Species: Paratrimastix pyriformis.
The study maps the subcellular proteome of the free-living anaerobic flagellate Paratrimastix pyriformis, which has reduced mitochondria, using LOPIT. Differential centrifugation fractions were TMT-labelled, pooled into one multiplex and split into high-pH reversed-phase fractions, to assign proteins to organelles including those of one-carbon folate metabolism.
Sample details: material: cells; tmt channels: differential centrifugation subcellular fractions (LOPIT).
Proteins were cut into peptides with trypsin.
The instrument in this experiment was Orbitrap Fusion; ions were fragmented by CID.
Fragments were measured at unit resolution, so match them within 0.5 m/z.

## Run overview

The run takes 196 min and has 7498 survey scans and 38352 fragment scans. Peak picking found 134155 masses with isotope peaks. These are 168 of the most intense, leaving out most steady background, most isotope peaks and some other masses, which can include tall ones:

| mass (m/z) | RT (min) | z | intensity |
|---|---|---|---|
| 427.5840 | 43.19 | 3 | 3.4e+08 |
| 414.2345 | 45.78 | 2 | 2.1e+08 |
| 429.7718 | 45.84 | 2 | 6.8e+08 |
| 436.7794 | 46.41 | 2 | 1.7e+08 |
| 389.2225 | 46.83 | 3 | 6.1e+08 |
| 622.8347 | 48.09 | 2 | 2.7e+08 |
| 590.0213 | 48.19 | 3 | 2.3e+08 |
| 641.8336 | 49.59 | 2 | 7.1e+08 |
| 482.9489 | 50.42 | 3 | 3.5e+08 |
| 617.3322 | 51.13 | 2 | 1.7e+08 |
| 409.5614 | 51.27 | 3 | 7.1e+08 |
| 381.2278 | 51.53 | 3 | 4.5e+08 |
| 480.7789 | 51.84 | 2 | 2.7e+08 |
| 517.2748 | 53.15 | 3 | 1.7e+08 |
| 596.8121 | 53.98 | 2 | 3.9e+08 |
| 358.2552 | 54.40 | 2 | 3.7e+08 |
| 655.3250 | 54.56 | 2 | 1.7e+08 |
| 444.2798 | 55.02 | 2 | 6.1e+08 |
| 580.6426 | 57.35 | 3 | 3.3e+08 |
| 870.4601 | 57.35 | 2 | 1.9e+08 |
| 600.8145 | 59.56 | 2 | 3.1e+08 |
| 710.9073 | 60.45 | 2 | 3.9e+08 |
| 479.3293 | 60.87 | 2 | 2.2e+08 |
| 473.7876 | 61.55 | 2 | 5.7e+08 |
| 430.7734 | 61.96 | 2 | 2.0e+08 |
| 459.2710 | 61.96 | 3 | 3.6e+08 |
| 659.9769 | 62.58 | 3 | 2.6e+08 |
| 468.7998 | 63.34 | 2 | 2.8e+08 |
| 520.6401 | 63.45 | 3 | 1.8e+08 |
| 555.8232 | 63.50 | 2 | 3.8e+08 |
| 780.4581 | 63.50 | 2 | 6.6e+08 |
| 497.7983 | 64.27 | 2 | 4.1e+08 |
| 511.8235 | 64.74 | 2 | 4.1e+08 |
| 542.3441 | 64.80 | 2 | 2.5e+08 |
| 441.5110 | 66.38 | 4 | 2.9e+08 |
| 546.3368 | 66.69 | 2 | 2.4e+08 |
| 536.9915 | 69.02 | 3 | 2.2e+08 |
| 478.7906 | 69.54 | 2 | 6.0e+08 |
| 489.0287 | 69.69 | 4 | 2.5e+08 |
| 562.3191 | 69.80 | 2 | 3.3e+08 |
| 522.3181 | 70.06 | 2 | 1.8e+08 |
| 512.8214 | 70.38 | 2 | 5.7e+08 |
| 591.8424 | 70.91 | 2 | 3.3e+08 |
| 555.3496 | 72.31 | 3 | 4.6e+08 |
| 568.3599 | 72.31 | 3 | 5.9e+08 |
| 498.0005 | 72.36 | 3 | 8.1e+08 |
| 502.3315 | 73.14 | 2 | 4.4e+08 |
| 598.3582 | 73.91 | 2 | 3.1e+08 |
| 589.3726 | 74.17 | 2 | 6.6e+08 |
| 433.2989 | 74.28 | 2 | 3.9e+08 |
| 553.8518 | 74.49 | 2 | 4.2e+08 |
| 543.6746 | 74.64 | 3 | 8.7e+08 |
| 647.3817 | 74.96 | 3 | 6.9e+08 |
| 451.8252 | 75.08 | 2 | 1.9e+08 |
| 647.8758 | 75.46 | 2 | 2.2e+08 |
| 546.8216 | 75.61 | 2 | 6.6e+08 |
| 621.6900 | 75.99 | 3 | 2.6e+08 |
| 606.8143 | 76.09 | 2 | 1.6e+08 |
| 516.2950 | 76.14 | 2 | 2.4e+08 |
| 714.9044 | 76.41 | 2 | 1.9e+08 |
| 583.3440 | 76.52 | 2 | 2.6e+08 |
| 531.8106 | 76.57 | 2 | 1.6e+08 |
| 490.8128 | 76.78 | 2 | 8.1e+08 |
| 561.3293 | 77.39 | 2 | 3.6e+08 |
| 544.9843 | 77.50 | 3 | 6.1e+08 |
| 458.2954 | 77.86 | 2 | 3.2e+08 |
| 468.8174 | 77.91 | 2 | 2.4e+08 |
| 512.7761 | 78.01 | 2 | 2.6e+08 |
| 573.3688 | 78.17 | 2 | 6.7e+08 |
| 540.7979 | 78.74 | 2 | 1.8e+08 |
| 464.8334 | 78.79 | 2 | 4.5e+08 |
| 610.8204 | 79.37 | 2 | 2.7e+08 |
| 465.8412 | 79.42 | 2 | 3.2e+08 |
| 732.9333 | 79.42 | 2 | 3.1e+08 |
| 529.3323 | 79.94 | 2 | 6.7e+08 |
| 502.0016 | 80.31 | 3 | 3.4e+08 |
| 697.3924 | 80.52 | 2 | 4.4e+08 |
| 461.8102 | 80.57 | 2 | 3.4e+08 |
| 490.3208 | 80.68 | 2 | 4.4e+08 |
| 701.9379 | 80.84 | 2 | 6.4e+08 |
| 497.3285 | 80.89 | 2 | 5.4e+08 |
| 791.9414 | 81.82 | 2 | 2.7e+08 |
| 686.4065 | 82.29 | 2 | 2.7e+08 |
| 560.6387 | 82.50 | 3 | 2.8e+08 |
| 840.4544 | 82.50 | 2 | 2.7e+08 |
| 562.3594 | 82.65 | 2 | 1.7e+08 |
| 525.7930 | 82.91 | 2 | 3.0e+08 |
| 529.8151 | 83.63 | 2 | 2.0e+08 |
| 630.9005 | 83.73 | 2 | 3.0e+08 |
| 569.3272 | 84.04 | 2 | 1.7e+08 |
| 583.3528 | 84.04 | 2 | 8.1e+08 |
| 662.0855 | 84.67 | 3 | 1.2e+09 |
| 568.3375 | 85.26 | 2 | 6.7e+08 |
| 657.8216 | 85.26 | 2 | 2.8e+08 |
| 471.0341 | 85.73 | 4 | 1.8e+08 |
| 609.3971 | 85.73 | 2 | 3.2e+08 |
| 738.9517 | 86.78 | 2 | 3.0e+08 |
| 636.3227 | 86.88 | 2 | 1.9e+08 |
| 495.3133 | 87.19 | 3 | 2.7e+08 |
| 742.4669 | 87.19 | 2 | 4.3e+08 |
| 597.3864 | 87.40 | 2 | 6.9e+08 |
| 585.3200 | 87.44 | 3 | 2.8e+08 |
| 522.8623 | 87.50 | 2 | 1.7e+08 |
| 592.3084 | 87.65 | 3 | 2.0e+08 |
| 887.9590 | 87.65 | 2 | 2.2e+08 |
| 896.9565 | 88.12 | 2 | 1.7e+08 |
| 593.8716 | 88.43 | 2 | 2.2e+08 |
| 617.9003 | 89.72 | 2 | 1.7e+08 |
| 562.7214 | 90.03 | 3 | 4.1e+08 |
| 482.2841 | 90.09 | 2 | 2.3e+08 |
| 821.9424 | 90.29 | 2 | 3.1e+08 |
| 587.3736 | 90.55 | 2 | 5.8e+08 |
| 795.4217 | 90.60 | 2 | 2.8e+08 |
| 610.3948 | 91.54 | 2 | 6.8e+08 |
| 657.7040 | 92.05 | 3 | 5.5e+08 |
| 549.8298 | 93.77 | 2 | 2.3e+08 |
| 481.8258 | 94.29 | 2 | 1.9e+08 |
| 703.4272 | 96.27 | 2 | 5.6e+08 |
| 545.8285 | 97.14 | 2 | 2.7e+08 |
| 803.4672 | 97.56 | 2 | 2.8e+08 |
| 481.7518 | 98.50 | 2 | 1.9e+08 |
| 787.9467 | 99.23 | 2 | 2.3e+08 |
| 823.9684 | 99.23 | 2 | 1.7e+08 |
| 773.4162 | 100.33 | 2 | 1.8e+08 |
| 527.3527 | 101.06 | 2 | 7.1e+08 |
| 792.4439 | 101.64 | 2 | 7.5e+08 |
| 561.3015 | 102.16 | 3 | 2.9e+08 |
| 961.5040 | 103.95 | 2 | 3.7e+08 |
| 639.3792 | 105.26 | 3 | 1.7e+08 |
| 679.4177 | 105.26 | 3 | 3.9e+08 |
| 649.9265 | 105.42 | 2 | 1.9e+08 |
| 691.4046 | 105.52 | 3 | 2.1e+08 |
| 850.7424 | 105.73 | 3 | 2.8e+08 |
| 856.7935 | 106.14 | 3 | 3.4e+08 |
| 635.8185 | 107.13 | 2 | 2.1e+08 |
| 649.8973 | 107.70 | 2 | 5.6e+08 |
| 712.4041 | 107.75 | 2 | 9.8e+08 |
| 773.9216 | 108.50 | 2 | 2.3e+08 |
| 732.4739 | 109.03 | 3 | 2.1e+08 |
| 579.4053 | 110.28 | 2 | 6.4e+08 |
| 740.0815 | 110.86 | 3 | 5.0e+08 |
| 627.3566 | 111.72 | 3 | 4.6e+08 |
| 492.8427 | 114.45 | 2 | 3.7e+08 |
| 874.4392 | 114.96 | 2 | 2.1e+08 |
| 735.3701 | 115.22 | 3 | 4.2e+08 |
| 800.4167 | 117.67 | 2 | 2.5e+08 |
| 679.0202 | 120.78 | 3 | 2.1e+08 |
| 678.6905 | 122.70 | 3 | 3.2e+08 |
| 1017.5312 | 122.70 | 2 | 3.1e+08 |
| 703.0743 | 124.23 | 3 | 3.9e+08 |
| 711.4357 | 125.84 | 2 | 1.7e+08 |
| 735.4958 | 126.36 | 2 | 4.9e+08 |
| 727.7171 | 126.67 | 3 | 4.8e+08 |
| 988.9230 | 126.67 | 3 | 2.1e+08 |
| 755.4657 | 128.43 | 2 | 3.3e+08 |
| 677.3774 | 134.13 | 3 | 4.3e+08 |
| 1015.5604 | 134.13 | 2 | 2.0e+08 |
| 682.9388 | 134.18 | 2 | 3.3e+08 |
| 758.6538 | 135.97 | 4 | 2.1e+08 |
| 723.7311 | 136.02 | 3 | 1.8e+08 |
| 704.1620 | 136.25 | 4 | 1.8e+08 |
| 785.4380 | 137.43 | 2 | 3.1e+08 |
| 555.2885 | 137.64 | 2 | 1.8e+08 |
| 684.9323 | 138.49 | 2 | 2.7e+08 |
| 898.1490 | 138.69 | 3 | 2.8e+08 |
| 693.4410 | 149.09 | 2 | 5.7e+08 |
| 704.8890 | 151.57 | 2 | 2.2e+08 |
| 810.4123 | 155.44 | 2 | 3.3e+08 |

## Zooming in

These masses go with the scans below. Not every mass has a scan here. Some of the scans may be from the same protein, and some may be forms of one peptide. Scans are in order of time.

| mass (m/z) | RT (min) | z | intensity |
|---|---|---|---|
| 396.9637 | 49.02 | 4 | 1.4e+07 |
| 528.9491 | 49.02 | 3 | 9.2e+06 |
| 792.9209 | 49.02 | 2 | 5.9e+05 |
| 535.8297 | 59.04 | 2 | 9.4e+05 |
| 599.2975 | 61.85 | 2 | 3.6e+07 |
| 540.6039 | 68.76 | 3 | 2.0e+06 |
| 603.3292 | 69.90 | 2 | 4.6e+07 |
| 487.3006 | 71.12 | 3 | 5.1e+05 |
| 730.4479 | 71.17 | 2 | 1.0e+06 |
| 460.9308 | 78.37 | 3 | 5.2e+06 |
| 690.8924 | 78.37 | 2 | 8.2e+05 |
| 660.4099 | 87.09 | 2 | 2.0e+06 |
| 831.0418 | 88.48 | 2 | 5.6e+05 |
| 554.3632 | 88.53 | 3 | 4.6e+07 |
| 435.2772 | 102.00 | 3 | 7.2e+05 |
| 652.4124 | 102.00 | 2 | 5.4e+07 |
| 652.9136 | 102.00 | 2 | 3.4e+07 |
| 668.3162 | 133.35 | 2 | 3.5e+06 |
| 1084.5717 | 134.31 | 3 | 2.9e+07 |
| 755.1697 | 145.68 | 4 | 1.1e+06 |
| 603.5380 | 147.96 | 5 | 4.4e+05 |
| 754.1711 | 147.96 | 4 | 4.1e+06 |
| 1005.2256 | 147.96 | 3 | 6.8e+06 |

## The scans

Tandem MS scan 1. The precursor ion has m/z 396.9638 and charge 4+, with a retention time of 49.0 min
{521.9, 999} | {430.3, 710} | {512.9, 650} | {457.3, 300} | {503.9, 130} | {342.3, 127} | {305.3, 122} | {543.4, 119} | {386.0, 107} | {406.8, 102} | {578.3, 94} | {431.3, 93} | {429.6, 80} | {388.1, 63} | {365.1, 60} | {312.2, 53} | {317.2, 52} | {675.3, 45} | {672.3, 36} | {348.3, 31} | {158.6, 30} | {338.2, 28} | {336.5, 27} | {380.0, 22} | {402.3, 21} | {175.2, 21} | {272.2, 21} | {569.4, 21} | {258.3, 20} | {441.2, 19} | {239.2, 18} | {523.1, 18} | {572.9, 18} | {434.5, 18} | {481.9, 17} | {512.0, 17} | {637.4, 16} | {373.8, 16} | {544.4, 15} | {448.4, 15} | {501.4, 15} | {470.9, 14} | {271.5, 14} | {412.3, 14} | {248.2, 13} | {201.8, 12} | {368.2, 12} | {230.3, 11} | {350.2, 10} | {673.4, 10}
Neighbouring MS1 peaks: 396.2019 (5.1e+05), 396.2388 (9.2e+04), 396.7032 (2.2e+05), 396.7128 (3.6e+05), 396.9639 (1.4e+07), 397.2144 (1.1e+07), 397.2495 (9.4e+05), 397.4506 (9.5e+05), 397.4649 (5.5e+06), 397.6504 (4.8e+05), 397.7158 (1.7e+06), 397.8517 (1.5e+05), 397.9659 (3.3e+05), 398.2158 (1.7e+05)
Candidate: [TMT6plex]-SLIETHYAEHR (high, 99%)
Interpreted peaks: y1 (175.2), y7^3 (305.3), y2 (312.2), b1 (317.2), y5^2 (338.2), y9^3 (386.0), a2 (402.3), y6^2 (406.8), b2 (430.3), b2+i (431.3), y7^2 (457.3), y8-H2O^2 (512.9), y8^2 (521.9), b3 (543.4), b3+i (544.4), y9-H2O^2 (569.4), y9^2 (578.3), b4 (672.3), b4+i (673.4), y5 (675.3)

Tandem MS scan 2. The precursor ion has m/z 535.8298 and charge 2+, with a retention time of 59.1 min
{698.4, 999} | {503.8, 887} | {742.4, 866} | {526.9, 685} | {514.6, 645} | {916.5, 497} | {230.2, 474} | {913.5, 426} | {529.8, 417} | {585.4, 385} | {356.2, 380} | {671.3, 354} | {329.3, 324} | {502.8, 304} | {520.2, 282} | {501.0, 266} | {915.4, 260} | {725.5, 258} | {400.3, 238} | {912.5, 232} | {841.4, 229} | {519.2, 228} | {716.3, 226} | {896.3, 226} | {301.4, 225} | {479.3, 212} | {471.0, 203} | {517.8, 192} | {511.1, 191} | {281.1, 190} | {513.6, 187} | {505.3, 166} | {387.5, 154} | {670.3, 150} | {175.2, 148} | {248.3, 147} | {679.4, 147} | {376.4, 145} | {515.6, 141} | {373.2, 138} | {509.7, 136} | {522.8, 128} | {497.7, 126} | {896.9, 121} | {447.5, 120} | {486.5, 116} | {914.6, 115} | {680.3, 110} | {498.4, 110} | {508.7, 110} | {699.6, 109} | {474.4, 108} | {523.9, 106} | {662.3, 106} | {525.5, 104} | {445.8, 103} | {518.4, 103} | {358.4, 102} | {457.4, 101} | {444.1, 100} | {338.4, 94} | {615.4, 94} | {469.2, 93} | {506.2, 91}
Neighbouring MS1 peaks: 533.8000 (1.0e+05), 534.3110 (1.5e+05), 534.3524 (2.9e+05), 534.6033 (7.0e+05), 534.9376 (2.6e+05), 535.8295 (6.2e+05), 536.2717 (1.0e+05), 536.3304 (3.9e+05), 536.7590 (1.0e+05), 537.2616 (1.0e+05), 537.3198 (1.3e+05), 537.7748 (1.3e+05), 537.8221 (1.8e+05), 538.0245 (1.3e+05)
Candidate: [TMT6plex]-VAGQLPTR (fairly high, 85%)
Interpreted peaks: y1 (175.2), b1 (329.3), y3-NH3 (356.2), y3 (373.2), b2 (400.3), b3 (457.4), p-H2O^2 (526.9), b4 (585.4), y6 (671.3), b5 (698.4), b5+i (699.6), y7 (742.4)

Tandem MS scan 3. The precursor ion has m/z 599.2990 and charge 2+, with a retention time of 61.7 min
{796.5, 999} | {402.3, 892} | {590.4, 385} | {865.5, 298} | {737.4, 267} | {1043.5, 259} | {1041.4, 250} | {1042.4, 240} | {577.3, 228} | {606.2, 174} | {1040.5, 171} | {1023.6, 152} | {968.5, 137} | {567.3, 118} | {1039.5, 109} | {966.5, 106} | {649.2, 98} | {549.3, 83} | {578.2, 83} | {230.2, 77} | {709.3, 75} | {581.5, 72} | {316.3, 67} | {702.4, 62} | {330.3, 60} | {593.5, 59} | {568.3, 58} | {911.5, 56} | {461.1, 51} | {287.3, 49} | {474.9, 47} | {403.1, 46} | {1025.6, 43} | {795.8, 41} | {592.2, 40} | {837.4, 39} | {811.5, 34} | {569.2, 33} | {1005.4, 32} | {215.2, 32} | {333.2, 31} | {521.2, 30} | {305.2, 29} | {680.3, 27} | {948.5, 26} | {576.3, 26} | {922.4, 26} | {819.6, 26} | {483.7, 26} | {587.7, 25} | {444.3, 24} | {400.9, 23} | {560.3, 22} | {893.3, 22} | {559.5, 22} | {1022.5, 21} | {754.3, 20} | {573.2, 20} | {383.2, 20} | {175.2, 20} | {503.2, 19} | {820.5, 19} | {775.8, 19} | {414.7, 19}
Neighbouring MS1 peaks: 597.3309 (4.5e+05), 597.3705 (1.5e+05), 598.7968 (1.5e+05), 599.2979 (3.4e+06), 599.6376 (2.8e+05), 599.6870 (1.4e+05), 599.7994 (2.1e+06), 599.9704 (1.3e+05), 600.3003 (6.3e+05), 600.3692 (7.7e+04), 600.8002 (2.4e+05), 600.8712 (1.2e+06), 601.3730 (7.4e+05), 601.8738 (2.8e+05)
Candidate: [TMT6plex]-GDFGMQTGR (high, 99%)
Interpreted peaks: y1 (175.2), y2-NH3 (215.2), b1 (287.3), y3 (333.2), b2 (402.3), b2+i (403.1), y4-NH3 (444.3), b3 (549.3), p-H2O^2 (590.4), b4 (606.2), y6 (649.2), a5 (709.3), b5 (737.4), y7 (796.5), a6 (837.4), b6 (865.5), y8 (911.5), b7-H2O (948.5), b7 (966.5), b8-H2O (1005.4), b8 (1023.6)

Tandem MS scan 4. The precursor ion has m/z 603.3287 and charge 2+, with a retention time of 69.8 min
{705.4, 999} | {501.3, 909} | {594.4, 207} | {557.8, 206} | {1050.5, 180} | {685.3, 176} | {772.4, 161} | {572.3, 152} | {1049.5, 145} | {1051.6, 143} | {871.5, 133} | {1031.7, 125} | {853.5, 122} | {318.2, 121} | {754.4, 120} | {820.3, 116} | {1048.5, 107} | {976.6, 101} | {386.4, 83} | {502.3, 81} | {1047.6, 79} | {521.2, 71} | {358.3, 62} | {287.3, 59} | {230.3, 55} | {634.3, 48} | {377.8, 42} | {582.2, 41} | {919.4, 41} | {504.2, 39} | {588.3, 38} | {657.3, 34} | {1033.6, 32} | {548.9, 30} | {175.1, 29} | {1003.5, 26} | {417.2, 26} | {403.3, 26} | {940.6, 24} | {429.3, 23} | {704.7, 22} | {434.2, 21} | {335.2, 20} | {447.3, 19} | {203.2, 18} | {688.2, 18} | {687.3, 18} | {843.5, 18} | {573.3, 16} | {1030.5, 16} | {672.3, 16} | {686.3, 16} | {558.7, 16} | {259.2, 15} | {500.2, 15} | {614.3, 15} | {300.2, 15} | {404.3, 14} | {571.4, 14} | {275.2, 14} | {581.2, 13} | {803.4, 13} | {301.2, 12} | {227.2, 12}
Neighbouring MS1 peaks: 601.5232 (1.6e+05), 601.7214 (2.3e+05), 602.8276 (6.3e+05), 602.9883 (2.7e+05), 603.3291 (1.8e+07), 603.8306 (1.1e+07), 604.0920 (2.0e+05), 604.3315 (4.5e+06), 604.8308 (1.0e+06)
Candidate: [TMT6plex]-GVDAISVC[Carbamidomethyl]R (high, 99%)
Interpreted peaks: y1 (175.1), b1 (287.3), y2-NH3 or y5^2 (318.2), a2 (358.3), b2 (386.4), y3-NH3 (417.2), y3 (434.2), b3 (501.3), b3+i (502.3), y4-NH3 (504.2), y4 (521.2), b4 (572.3), b4+i (573.3), p-H2O^2 (594.4), y5 (634.3), a5 (657.3), b5 (685.3), b5+i (686.3), y6 (705.4), b6-H2O (754.4), b6 (772.4), y7 (820.3), b7-H2O (853.5), b7 (871.5), y8 (919.4), a8 (1003.5), b8 (1031.7)

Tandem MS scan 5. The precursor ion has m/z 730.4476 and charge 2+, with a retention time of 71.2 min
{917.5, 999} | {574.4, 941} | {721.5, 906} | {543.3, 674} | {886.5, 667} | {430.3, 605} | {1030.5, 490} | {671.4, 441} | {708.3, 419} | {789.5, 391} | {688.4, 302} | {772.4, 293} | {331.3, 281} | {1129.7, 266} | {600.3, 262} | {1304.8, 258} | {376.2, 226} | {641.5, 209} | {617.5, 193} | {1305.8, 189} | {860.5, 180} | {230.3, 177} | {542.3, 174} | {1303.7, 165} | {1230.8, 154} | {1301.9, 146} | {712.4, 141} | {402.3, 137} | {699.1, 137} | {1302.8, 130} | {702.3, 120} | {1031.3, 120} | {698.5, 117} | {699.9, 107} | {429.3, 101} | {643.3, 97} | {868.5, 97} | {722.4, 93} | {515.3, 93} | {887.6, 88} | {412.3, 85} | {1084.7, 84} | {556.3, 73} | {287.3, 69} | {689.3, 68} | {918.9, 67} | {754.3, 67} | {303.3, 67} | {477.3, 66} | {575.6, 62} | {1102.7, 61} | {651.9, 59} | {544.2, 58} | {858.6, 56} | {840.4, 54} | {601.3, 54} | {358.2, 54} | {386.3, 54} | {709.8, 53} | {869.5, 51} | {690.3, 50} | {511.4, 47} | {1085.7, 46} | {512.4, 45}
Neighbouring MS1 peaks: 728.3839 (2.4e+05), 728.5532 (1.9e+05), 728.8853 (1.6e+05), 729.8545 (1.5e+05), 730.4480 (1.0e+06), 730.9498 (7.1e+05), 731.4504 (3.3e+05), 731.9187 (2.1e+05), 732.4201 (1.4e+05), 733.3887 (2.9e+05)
Candidate: [TMT6plex]-TVIGATNPTK[TMT6plex] (high, 99%)
Interpreted peaks: a1 (303.3), b1 (331.3), y1-H2O (358.2), y1 (376.2), y5-H2O^2 (386.3), a2 (402.3), b2-H2O (412.3), b2 (430.3), y2 (477.3), a3 (515.3), b3 (543.3), b3+i (544.2), y3 (574.4), b4 (600.3), b4+i (601.3), b5 (671.4), y4 (688.4), y4+i (689.3), p-H2O^2 (721.5), b6 (772.4), y5 (789.5), a7 (858.6), y6 (860.5), b7-H2O (868.5), b7 (886.5), b7+i (887.6), y7 (917.5), y8 (1030.5), b9 (1084.7), b9+i (1085.7), y9 (1129.7)

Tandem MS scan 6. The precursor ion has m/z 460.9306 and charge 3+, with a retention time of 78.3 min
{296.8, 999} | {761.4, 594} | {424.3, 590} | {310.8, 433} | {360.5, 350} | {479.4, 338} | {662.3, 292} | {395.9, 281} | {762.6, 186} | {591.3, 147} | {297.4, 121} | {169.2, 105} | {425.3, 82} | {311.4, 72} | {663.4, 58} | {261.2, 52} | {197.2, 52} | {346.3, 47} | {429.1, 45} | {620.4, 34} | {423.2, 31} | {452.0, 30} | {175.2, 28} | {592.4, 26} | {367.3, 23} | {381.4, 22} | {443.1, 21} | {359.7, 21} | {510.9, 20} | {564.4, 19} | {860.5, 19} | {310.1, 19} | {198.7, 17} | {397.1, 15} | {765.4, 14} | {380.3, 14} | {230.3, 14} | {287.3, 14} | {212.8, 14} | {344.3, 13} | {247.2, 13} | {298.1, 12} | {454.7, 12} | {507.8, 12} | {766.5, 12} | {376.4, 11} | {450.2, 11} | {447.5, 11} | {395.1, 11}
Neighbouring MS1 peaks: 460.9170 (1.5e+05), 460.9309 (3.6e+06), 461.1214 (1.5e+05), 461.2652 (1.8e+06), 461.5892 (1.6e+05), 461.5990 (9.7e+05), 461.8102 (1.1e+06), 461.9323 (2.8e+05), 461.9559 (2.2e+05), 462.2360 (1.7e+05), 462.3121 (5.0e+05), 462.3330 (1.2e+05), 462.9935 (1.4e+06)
Candidate: [TMT6plex]-GHPVVAMVWR (high, 99%)
Interpreted peaks: y1 (175.2), b3^2 (261.2), b4^2 (310.8), b5^2 (360.5), y6^2 (381.4), b6^2 (395.9), b2 (424.3), b2+i (425.3), y8^2 (479.4), b8^2 (510.9), y4 (591.3), b4 (620.4), y5 (662.3), y5+i (663.4), y6 (761.4), y7 (860.5)

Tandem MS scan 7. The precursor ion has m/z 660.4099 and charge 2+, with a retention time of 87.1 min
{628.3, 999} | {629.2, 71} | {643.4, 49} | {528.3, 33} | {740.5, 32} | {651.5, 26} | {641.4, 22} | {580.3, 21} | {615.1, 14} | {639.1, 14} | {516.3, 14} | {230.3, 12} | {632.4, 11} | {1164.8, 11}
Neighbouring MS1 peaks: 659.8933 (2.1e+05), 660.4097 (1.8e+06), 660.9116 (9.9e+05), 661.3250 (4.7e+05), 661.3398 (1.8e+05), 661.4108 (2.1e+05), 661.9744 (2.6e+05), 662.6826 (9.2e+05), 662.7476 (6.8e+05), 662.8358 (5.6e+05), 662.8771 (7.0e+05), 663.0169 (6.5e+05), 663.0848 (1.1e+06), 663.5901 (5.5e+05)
Candidate: [TMT6plex]-GLQLVGM[Oxidation]K[TMT6plex] (fairly high, 90%)
Interpreted peaks: b3 (528.3), y3 (580.3), b4 (641.4), p-H2O^2 (651.5), b5 (740.5)

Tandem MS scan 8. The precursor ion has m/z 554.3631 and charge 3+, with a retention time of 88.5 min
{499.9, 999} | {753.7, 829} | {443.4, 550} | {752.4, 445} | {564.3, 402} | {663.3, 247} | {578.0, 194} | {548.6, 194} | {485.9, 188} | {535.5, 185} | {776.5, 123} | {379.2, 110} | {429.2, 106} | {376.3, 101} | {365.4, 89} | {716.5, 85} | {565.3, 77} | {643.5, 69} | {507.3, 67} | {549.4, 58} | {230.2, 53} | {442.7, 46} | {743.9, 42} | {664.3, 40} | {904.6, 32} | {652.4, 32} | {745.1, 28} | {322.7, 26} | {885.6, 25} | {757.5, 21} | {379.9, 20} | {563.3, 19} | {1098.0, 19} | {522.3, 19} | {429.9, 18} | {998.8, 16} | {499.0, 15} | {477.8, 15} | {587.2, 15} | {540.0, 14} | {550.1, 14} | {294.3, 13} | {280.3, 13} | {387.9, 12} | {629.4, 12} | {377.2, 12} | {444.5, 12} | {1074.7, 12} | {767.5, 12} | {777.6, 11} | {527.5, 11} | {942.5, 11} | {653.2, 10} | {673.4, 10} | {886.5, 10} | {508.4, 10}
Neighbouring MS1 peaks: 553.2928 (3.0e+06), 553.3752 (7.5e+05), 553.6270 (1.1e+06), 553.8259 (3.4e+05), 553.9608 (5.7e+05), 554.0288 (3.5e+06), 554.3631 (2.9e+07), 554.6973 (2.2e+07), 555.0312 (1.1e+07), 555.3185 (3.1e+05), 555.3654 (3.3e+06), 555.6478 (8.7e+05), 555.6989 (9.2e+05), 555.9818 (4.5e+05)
Candidate: [TMT6plex]-K[TMT6plex]GLQLVGMK[TMT6plex] (high, 99%)
Interpreted peaks: b2^2 (322.7), y1 (376.3), y1+i (377.2), b3^2 (379.2), b4^2 (443.4), b5^2 (499.9), y2 (507.3), y2+i (508.4), p-H2O^3 (548.6), y3 (564.3), y3+i (565.3), b7^2 (578.0), b8^2 (643.5), y4 (663.3), y4+i (664.3), b3 (757.5), y5 (776.5), y5+i (777.6), b4 (885.6), b4+i (886.5), y6 (904.6), y8 (1074.7)

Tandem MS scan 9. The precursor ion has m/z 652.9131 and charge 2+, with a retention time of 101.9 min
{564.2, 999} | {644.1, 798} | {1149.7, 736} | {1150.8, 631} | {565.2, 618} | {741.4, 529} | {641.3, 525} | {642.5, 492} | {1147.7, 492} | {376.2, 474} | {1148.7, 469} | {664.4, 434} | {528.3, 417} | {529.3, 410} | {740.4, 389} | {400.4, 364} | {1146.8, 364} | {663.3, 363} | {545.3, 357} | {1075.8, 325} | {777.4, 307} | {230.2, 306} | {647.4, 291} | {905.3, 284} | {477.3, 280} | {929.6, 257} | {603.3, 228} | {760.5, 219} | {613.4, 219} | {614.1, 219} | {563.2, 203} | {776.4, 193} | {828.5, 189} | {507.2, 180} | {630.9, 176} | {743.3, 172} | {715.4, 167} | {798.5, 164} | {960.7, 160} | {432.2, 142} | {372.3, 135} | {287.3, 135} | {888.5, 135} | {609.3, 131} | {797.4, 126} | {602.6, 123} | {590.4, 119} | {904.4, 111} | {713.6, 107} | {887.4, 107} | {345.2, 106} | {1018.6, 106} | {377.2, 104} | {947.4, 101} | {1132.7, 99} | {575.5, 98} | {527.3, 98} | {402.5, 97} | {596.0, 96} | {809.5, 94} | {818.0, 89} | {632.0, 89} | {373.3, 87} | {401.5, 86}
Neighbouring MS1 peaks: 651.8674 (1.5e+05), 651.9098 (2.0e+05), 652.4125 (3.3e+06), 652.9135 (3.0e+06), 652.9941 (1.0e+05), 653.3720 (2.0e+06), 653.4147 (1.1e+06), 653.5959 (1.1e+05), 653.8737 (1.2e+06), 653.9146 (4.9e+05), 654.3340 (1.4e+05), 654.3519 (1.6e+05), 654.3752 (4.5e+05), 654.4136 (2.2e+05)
Candidate: [TMT6plex]-GLQLVGMK[TMT6plex] at M+1 (fairly high, 90%); or [TMT6plex]-GLQ[Deamidated]LVGMK[TMT6plex] (very low, 5%)
Either deamidation, or the instrument picked a heavier isotope.
Interpreted peaks for the first candidate: a2 (372.3), y1 (376.2), y1+i (377.2), y2 (507.2), b3 (528.3), y3 (564.2), a4 (613.4), b4 (641.3), y4 (663.3), b5 (740.4), y5 (776.4), b6 (797.4), y6-NH3 (887.4), y6 (904.4)

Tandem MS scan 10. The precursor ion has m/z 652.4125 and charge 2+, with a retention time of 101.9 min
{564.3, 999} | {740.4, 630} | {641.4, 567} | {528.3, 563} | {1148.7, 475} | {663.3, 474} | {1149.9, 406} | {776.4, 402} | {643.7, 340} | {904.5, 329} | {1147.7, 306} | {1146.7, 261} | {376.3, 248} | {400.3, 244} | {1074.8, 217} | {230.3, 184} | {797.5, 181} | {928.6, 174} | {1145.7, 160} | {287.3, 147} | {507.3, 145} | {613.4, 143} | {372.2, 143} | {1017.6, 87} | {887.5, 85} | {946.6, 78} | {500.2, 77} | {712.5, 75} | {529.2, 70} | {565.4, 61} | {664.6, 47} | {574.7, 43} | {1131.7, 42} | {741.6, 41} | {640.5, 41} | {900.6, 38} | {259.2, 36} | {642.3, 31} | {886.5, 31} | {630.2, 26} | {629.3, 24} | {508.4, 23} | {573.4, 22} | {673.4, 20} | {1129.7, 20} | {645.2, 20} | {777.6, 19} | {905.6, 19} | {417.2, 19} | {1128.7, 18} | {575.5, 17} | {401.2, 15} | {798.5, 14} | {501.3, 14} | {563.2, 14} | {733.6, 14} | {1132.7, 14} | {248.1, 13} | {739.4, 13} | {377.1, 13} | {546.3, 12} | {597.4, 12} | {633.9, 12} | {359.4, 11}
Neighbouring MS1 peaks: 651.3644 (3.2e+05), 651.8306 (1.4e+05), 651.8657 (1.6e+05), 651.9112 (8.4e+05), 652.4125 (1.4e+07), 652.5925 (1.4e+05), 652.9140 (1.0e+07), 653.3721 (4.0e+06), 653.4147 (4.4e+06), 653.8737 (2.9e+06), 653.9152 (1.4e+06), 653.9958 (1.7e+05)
Against scan 7, this peptide measures about 15.99 Da lighter. Recurring here: that scan's b3, b4 and b5. Shifted by that mass: scan 7's y3 to 564.3.
Candidate: [TMT6plex]-GLQLVGMK[TMT6plex] (high, 99%)
Interpreted peaks: a1 (259.2), b1 (287.3), a2 (372.2), y1 (376.3), y1+i (377.1), b2 (400.3), b2+i (401.2), y2 (507.3), y2+i (508.4), b3 (528.3), b3+i (529.2), y3 (564.3), y3+i (565.4), a4 (613.4), b4 (641.4), b4+i (642.3), p-H2O^2 (643.7), y4 (663.3), a5 (712.5), b5 (740.4), b5+i (741.6), y5 (776.4), y5+i (777.6), b6 (797.5), b6+i (798.5), y6-H2O (886.5), y6-NH3 (887.5), a7 (900.6), y6 (904.5), y6+i (905.6), b7 (928.6), y7 (1017.6)

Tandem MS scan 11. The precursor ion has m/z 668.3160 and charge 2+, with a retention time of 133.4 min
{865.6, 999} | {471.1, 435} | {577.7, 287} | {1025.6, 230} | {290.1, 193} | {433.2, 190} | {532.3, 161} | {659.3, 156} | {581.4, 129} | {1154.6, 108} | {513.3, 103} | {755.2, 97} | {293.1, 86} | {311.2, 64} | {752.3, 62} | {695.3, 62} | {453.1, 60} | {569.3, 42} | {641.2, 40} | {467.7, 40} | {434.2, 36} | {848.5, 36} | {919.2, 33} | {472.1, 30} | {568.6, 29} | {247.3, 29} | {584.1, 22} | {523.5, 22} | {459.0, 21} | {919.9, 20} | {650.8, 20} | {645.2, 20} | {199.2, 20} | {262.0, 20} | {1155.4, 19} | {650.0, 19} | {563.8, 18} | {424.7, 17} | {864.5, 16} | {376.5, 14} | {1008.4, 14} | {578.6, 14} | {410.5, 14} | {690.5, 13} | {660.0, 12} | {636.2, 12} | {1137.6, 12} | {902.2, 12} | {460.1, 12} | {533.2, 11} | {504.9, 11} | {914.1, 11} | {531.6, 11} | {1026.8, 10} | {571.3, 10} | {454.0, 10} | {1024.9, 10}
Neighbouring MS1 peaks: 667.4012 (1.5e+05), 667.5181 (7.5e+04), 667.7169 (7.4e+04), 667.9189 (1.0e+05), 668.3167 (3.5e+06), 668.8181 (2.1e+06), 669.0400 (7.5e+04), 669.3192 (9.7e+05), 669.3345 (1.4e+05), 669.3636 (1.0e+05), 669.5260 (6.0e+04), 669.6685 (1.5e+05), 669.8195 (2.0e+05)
Candidate: [TMT6plex]-GFFNGIC[Carbamidomethyl]EY (high, 99%)
Interpreted peaks: y2-H2O (293.1), y2 (311.2), y3-H2O (453.1), y3-H2O+i (454.0), y3 (471.1), y3+i (472.1), b3 (581.4), y4 (584.1), y5 (641.2), p-H2O^2 (659.3), b4 (695.3), b5 (752.3), y6 (755.2), b6-NH3 (848.5), b6 (865.6), b7 (1025.6), b8 (1154.6)

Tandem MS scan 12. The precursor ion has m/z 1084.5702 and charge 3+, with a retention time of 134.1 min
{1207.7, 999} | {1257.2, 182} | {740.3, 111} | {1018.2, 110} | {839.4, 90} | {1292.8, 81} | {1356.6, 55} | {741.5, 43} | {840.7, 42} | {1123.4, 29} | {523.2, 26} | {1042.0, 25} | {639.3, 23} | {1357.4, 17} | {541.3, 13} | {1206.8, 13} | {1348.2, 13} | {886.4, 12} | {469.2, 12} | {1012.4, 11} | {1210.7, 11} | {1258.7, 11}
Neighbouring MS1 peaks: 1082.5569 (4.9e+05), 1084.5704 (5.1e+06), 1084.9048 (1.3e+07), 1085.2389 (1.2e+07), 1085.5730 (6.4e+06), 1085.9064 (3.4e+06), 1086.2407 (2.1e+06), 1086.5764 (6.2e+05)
Candidate: [Acetyl]-SAPATAQAVPAGPVVQDTFLC[Carbamidomethyl]VK[TMT6plex]PDGVER (low, 60%)
Interpreted peaks: b6-H2O (523.2), b6 (541.3), b8 (740.3), b9 (839.4), y27^3 (1018.2), y28^3 (1042.0), y18^2 (1123.4), y21^2 (1257.2), y23^2 (1356.6)

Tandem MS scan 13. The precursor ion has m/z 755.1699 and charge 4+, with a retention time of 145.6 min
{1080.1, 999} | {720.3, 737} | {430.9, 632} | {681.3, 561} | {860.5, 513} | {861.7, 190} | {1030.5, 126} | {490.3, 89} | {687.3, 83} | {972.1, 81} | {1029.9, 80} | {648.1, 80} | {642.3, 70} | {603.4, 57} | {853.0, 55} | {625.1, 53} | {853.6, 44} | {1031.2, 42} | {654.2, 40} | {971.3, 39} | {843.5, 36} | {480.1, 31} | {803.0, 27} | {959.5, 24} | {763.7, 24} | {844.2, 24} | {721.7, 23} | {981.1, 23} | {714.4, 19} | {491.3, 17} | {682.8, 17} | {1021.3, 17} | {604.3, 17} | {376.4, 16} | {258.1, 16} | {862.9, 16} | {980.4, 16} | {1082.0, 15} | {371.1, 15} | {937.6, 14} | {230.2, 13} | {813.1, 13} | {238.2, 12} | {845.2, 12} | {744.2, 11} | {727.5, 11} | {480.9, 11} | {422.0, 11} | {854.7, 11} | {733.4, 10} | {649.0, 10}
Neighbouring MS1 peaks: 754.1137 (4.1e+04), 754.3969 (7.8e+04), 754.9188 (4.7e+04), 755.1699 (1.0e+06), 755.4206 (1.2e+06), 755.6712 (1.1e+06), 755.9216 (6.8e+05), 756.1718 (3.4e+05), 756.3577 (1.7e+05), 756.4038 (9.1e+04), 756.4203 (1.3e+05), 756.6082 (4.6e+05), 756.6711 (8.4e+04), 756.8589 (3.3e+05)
Candidate: [TMT6plex]-EIGLW[Trp->Kynurenin]FRPEEITPASVVPC[Carbamidomethyl]INK[TMT6plex] (very low, 35%)
Interpreted peaks: y5^2 (430.9), y2 (490.3), y2+i (491.3), y3 (603.4), y3+i (604.3), b4 (642.3), b9^2 (681.3), b12^2 (853.0), y5 (860.5), y6 (959.5), b16^2 (1030.5), b17^2 (1080.1)

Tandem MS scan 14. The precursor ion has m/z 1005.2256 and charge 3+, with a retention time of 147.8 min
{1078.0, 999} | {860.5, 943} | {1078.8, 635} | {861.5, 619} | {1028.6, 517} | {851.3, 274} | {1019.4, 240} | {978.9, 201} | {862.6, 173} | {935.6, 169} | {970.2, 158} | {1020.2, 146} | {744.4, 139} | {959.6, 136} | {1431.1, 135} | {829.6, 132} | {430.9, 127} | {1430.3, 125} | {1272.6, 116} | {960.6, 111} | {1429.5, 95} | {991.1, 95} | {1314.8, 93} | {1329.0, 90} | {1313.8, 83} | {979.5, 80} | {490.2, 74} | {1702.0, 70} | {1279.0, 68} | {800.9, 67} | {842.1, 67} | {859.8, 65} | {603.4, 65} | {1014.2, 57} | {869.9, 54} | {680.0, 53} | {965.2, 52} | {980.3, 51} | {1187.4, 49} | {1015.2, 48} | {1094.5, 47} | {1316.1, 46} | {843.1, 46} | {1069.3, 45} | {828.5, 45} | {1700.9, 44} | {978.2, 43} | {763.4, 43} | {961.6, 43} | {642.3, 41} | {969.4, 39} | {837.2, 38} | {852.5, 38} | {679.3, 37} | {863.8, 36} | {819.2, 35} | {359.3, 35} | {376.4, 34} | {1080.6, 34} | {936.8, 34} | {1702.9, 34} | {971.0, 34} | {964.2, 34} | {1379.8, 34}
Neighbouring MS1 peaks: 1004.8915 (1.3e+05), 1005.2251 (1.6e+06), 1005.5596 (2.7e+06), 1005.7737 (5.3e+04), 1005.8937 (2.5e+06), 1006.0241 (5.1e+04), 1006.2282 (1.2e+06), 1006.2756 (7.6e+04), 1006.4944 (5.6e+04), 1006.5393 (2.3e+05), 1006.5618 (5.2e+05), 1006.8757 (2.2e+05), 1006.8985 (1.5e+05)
Candidate: [TMT6plex]-EIGLWFRPEEITPASVVPC[Carbamidomethyl]INK[TMT6plex] (high, 99%)
Interpreted peaks: y1 (376.4), y5^2 (430.9), y2 (490.2), y3 (603.4), b4 (642.3), b10^2 (744.4), y4 (763.4), b5 (828.5), b12^2 (851.3), y5 (860.5), y5+i (861.5), y6 (959.6), b15^2 (978.9), b16-H2O^2 (1019.4), b17^2 (1078.0), y10 (1313.8), b12 (1700.9)

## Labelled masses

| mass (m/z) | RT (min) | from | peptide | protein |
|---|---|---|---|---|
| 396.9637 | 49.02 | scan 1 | [TMT6plex]-SLIETHYAEHR | Nucleoside diphosphate kinase (A0ABQ8UFF2) |
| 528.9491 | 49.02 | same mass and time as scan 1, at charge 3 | [TMT6plex]-SLIETHYAEHR | Nucleoside diphosphate kinase (A0ABQ8UFF2) |
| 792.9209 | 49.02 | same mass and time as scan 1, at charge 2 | [TMT6plex]-SLIETHYAEHR | Nucleoside diphosphate kinase (A0ABQ8UFF2) |
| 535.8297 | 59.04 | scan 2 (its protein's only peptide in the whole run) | [TMT6plex]-VAGQLPTR | Uncharacterized protein (A0ABQ8U8B3) (rests on one peptide) |
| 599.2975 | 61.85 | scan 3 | [TMT6plex]-GDFGMQTGR | Nucleoside diphosphate kinase (A0ABQ8UFF2) |
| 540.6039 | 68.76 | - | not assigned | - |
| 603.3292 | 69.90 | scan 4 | [TMT6plex]-GVDAISVC[Carbamidomethyl]R | Nucleoside diphosphate kinase (A0ABQ8UFF2) |
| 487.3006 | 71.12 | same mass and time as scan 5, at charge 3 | [TMT6plex]-TVIGATNPTK[TMT6plex] | Nucleoside diphosphate kinase (A0ABQ8UFF2) |
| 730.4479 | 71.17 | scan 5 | [TMT6plex]-TVIGATNPTK[TMT6plex] | Nucleoside diphosphate kinase (A0ABQ8UFF2) |
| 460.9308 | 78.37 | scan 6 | [TMT6plex]-GHPVVAMVWR | Nucleoside diphosphate kinase (A0ABQ8UFF2) |
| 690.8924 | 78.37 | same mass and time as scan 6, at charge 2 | [TMT6plex]-GHPVVAMVWR | Nucleoside diphosphate kinase (A0ABQ8UFF2) |
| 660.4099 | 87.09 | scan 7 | [TMT6plex]-GLQLVGM[Oxidation]K[TMT6plex] | Nucleoside diphosphate kinase (A0ABQ8UFF2) |
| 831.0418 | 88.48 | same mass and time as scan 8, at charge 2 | [TMT6plex]-K[TMT6plex]GLQLVGMK[TMT6plex] | Nucleoside diphosphate kinase (A0ABQ8UFF2) |
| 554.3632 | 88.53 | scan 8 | [TMT6plex]-K[TMT6plex]GLQLVGMK[TMT6plex] | Nucleoside diphosphate kinase (A0ABQ8UFF2) |
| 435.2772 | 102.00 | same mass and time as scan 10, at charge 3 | [TMT6plex]-GLQLVGMK[TMT6plex] | Nucleoside diphosphate kinase (A0ABQ8UFF2) |
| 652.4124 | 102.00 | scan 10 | [TMT6plex]-GLQLVGMK[TMT6plex] | Nucleoside diphosphate kinase (A0ABQ8UFF2) |
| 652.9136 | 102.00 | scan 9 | [TMT6plex]-GLQLVGMK[TMT6plex] at M+1 | Nucleoside diphosphate kinase (A0ABQ8UFF2) |
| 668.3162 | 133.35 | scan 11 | [TMT6plex]-GFFNGIC[Carbamidomethyl]EY | Nucleoside diphosphate kinase (A0ABQ8UFF2) |
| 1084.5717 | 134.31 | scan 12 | [Acetyl]-SAPATAQAVPAGPVVQDTFLC[Carbamidomethyl]VK[TMT6plex]PDGVER (uncertain) | Nucleoside diphosphate kinase (A0ABQ8UFF2), if the peptide is right |
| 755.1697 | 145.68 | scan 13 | [TMT6plex]-EIGLW[Trp->Kynurenin]FRPEEITPASVVPC[Carbamidomethyl]INK[TMT6plex] (only a guess) | Nucleoside diphosphate kinase (A0ABQ8UFF2), if the peptide is right |
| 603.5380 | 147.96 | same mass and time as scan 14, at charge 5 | [TMT6plex]-EIGLWFRPEEITPASVVPC[Carbamidomethyl]INK[TMT6plex] | Nucleoside diphosphate kinase (A0ABQ8UFF2) |
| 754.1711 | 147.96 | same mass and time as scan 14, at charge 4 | [TMT6plex]-EIGLWFRPEEITPASVVPC[Carbamidomethyl]INK[TMT6plex] | Nucleoside diphosphate kinase (A0ABQ8UFF2) |
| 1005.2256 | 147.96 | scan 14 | [TMT6plex]-EIGLWFRPEEITPASVVPC[Carbamidomethyl]INK[TMT6plex] | Nucleoside diphosphate kinase (A0ABQ8UFF2) |

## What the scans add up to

- Scans 1, 3, 4, 5, 6, 7, 8, 9, 10, 11 and 14: 9 peptides of Nucleoside diphosphate kinase (PAPYR_7437, A0ABQ8UFF2). These scans cover residues 43-51, 58-68, 71-79, 82-110, 118-126 and 141-162 of its 166 residues. Scans 12 and 13 may belong here too.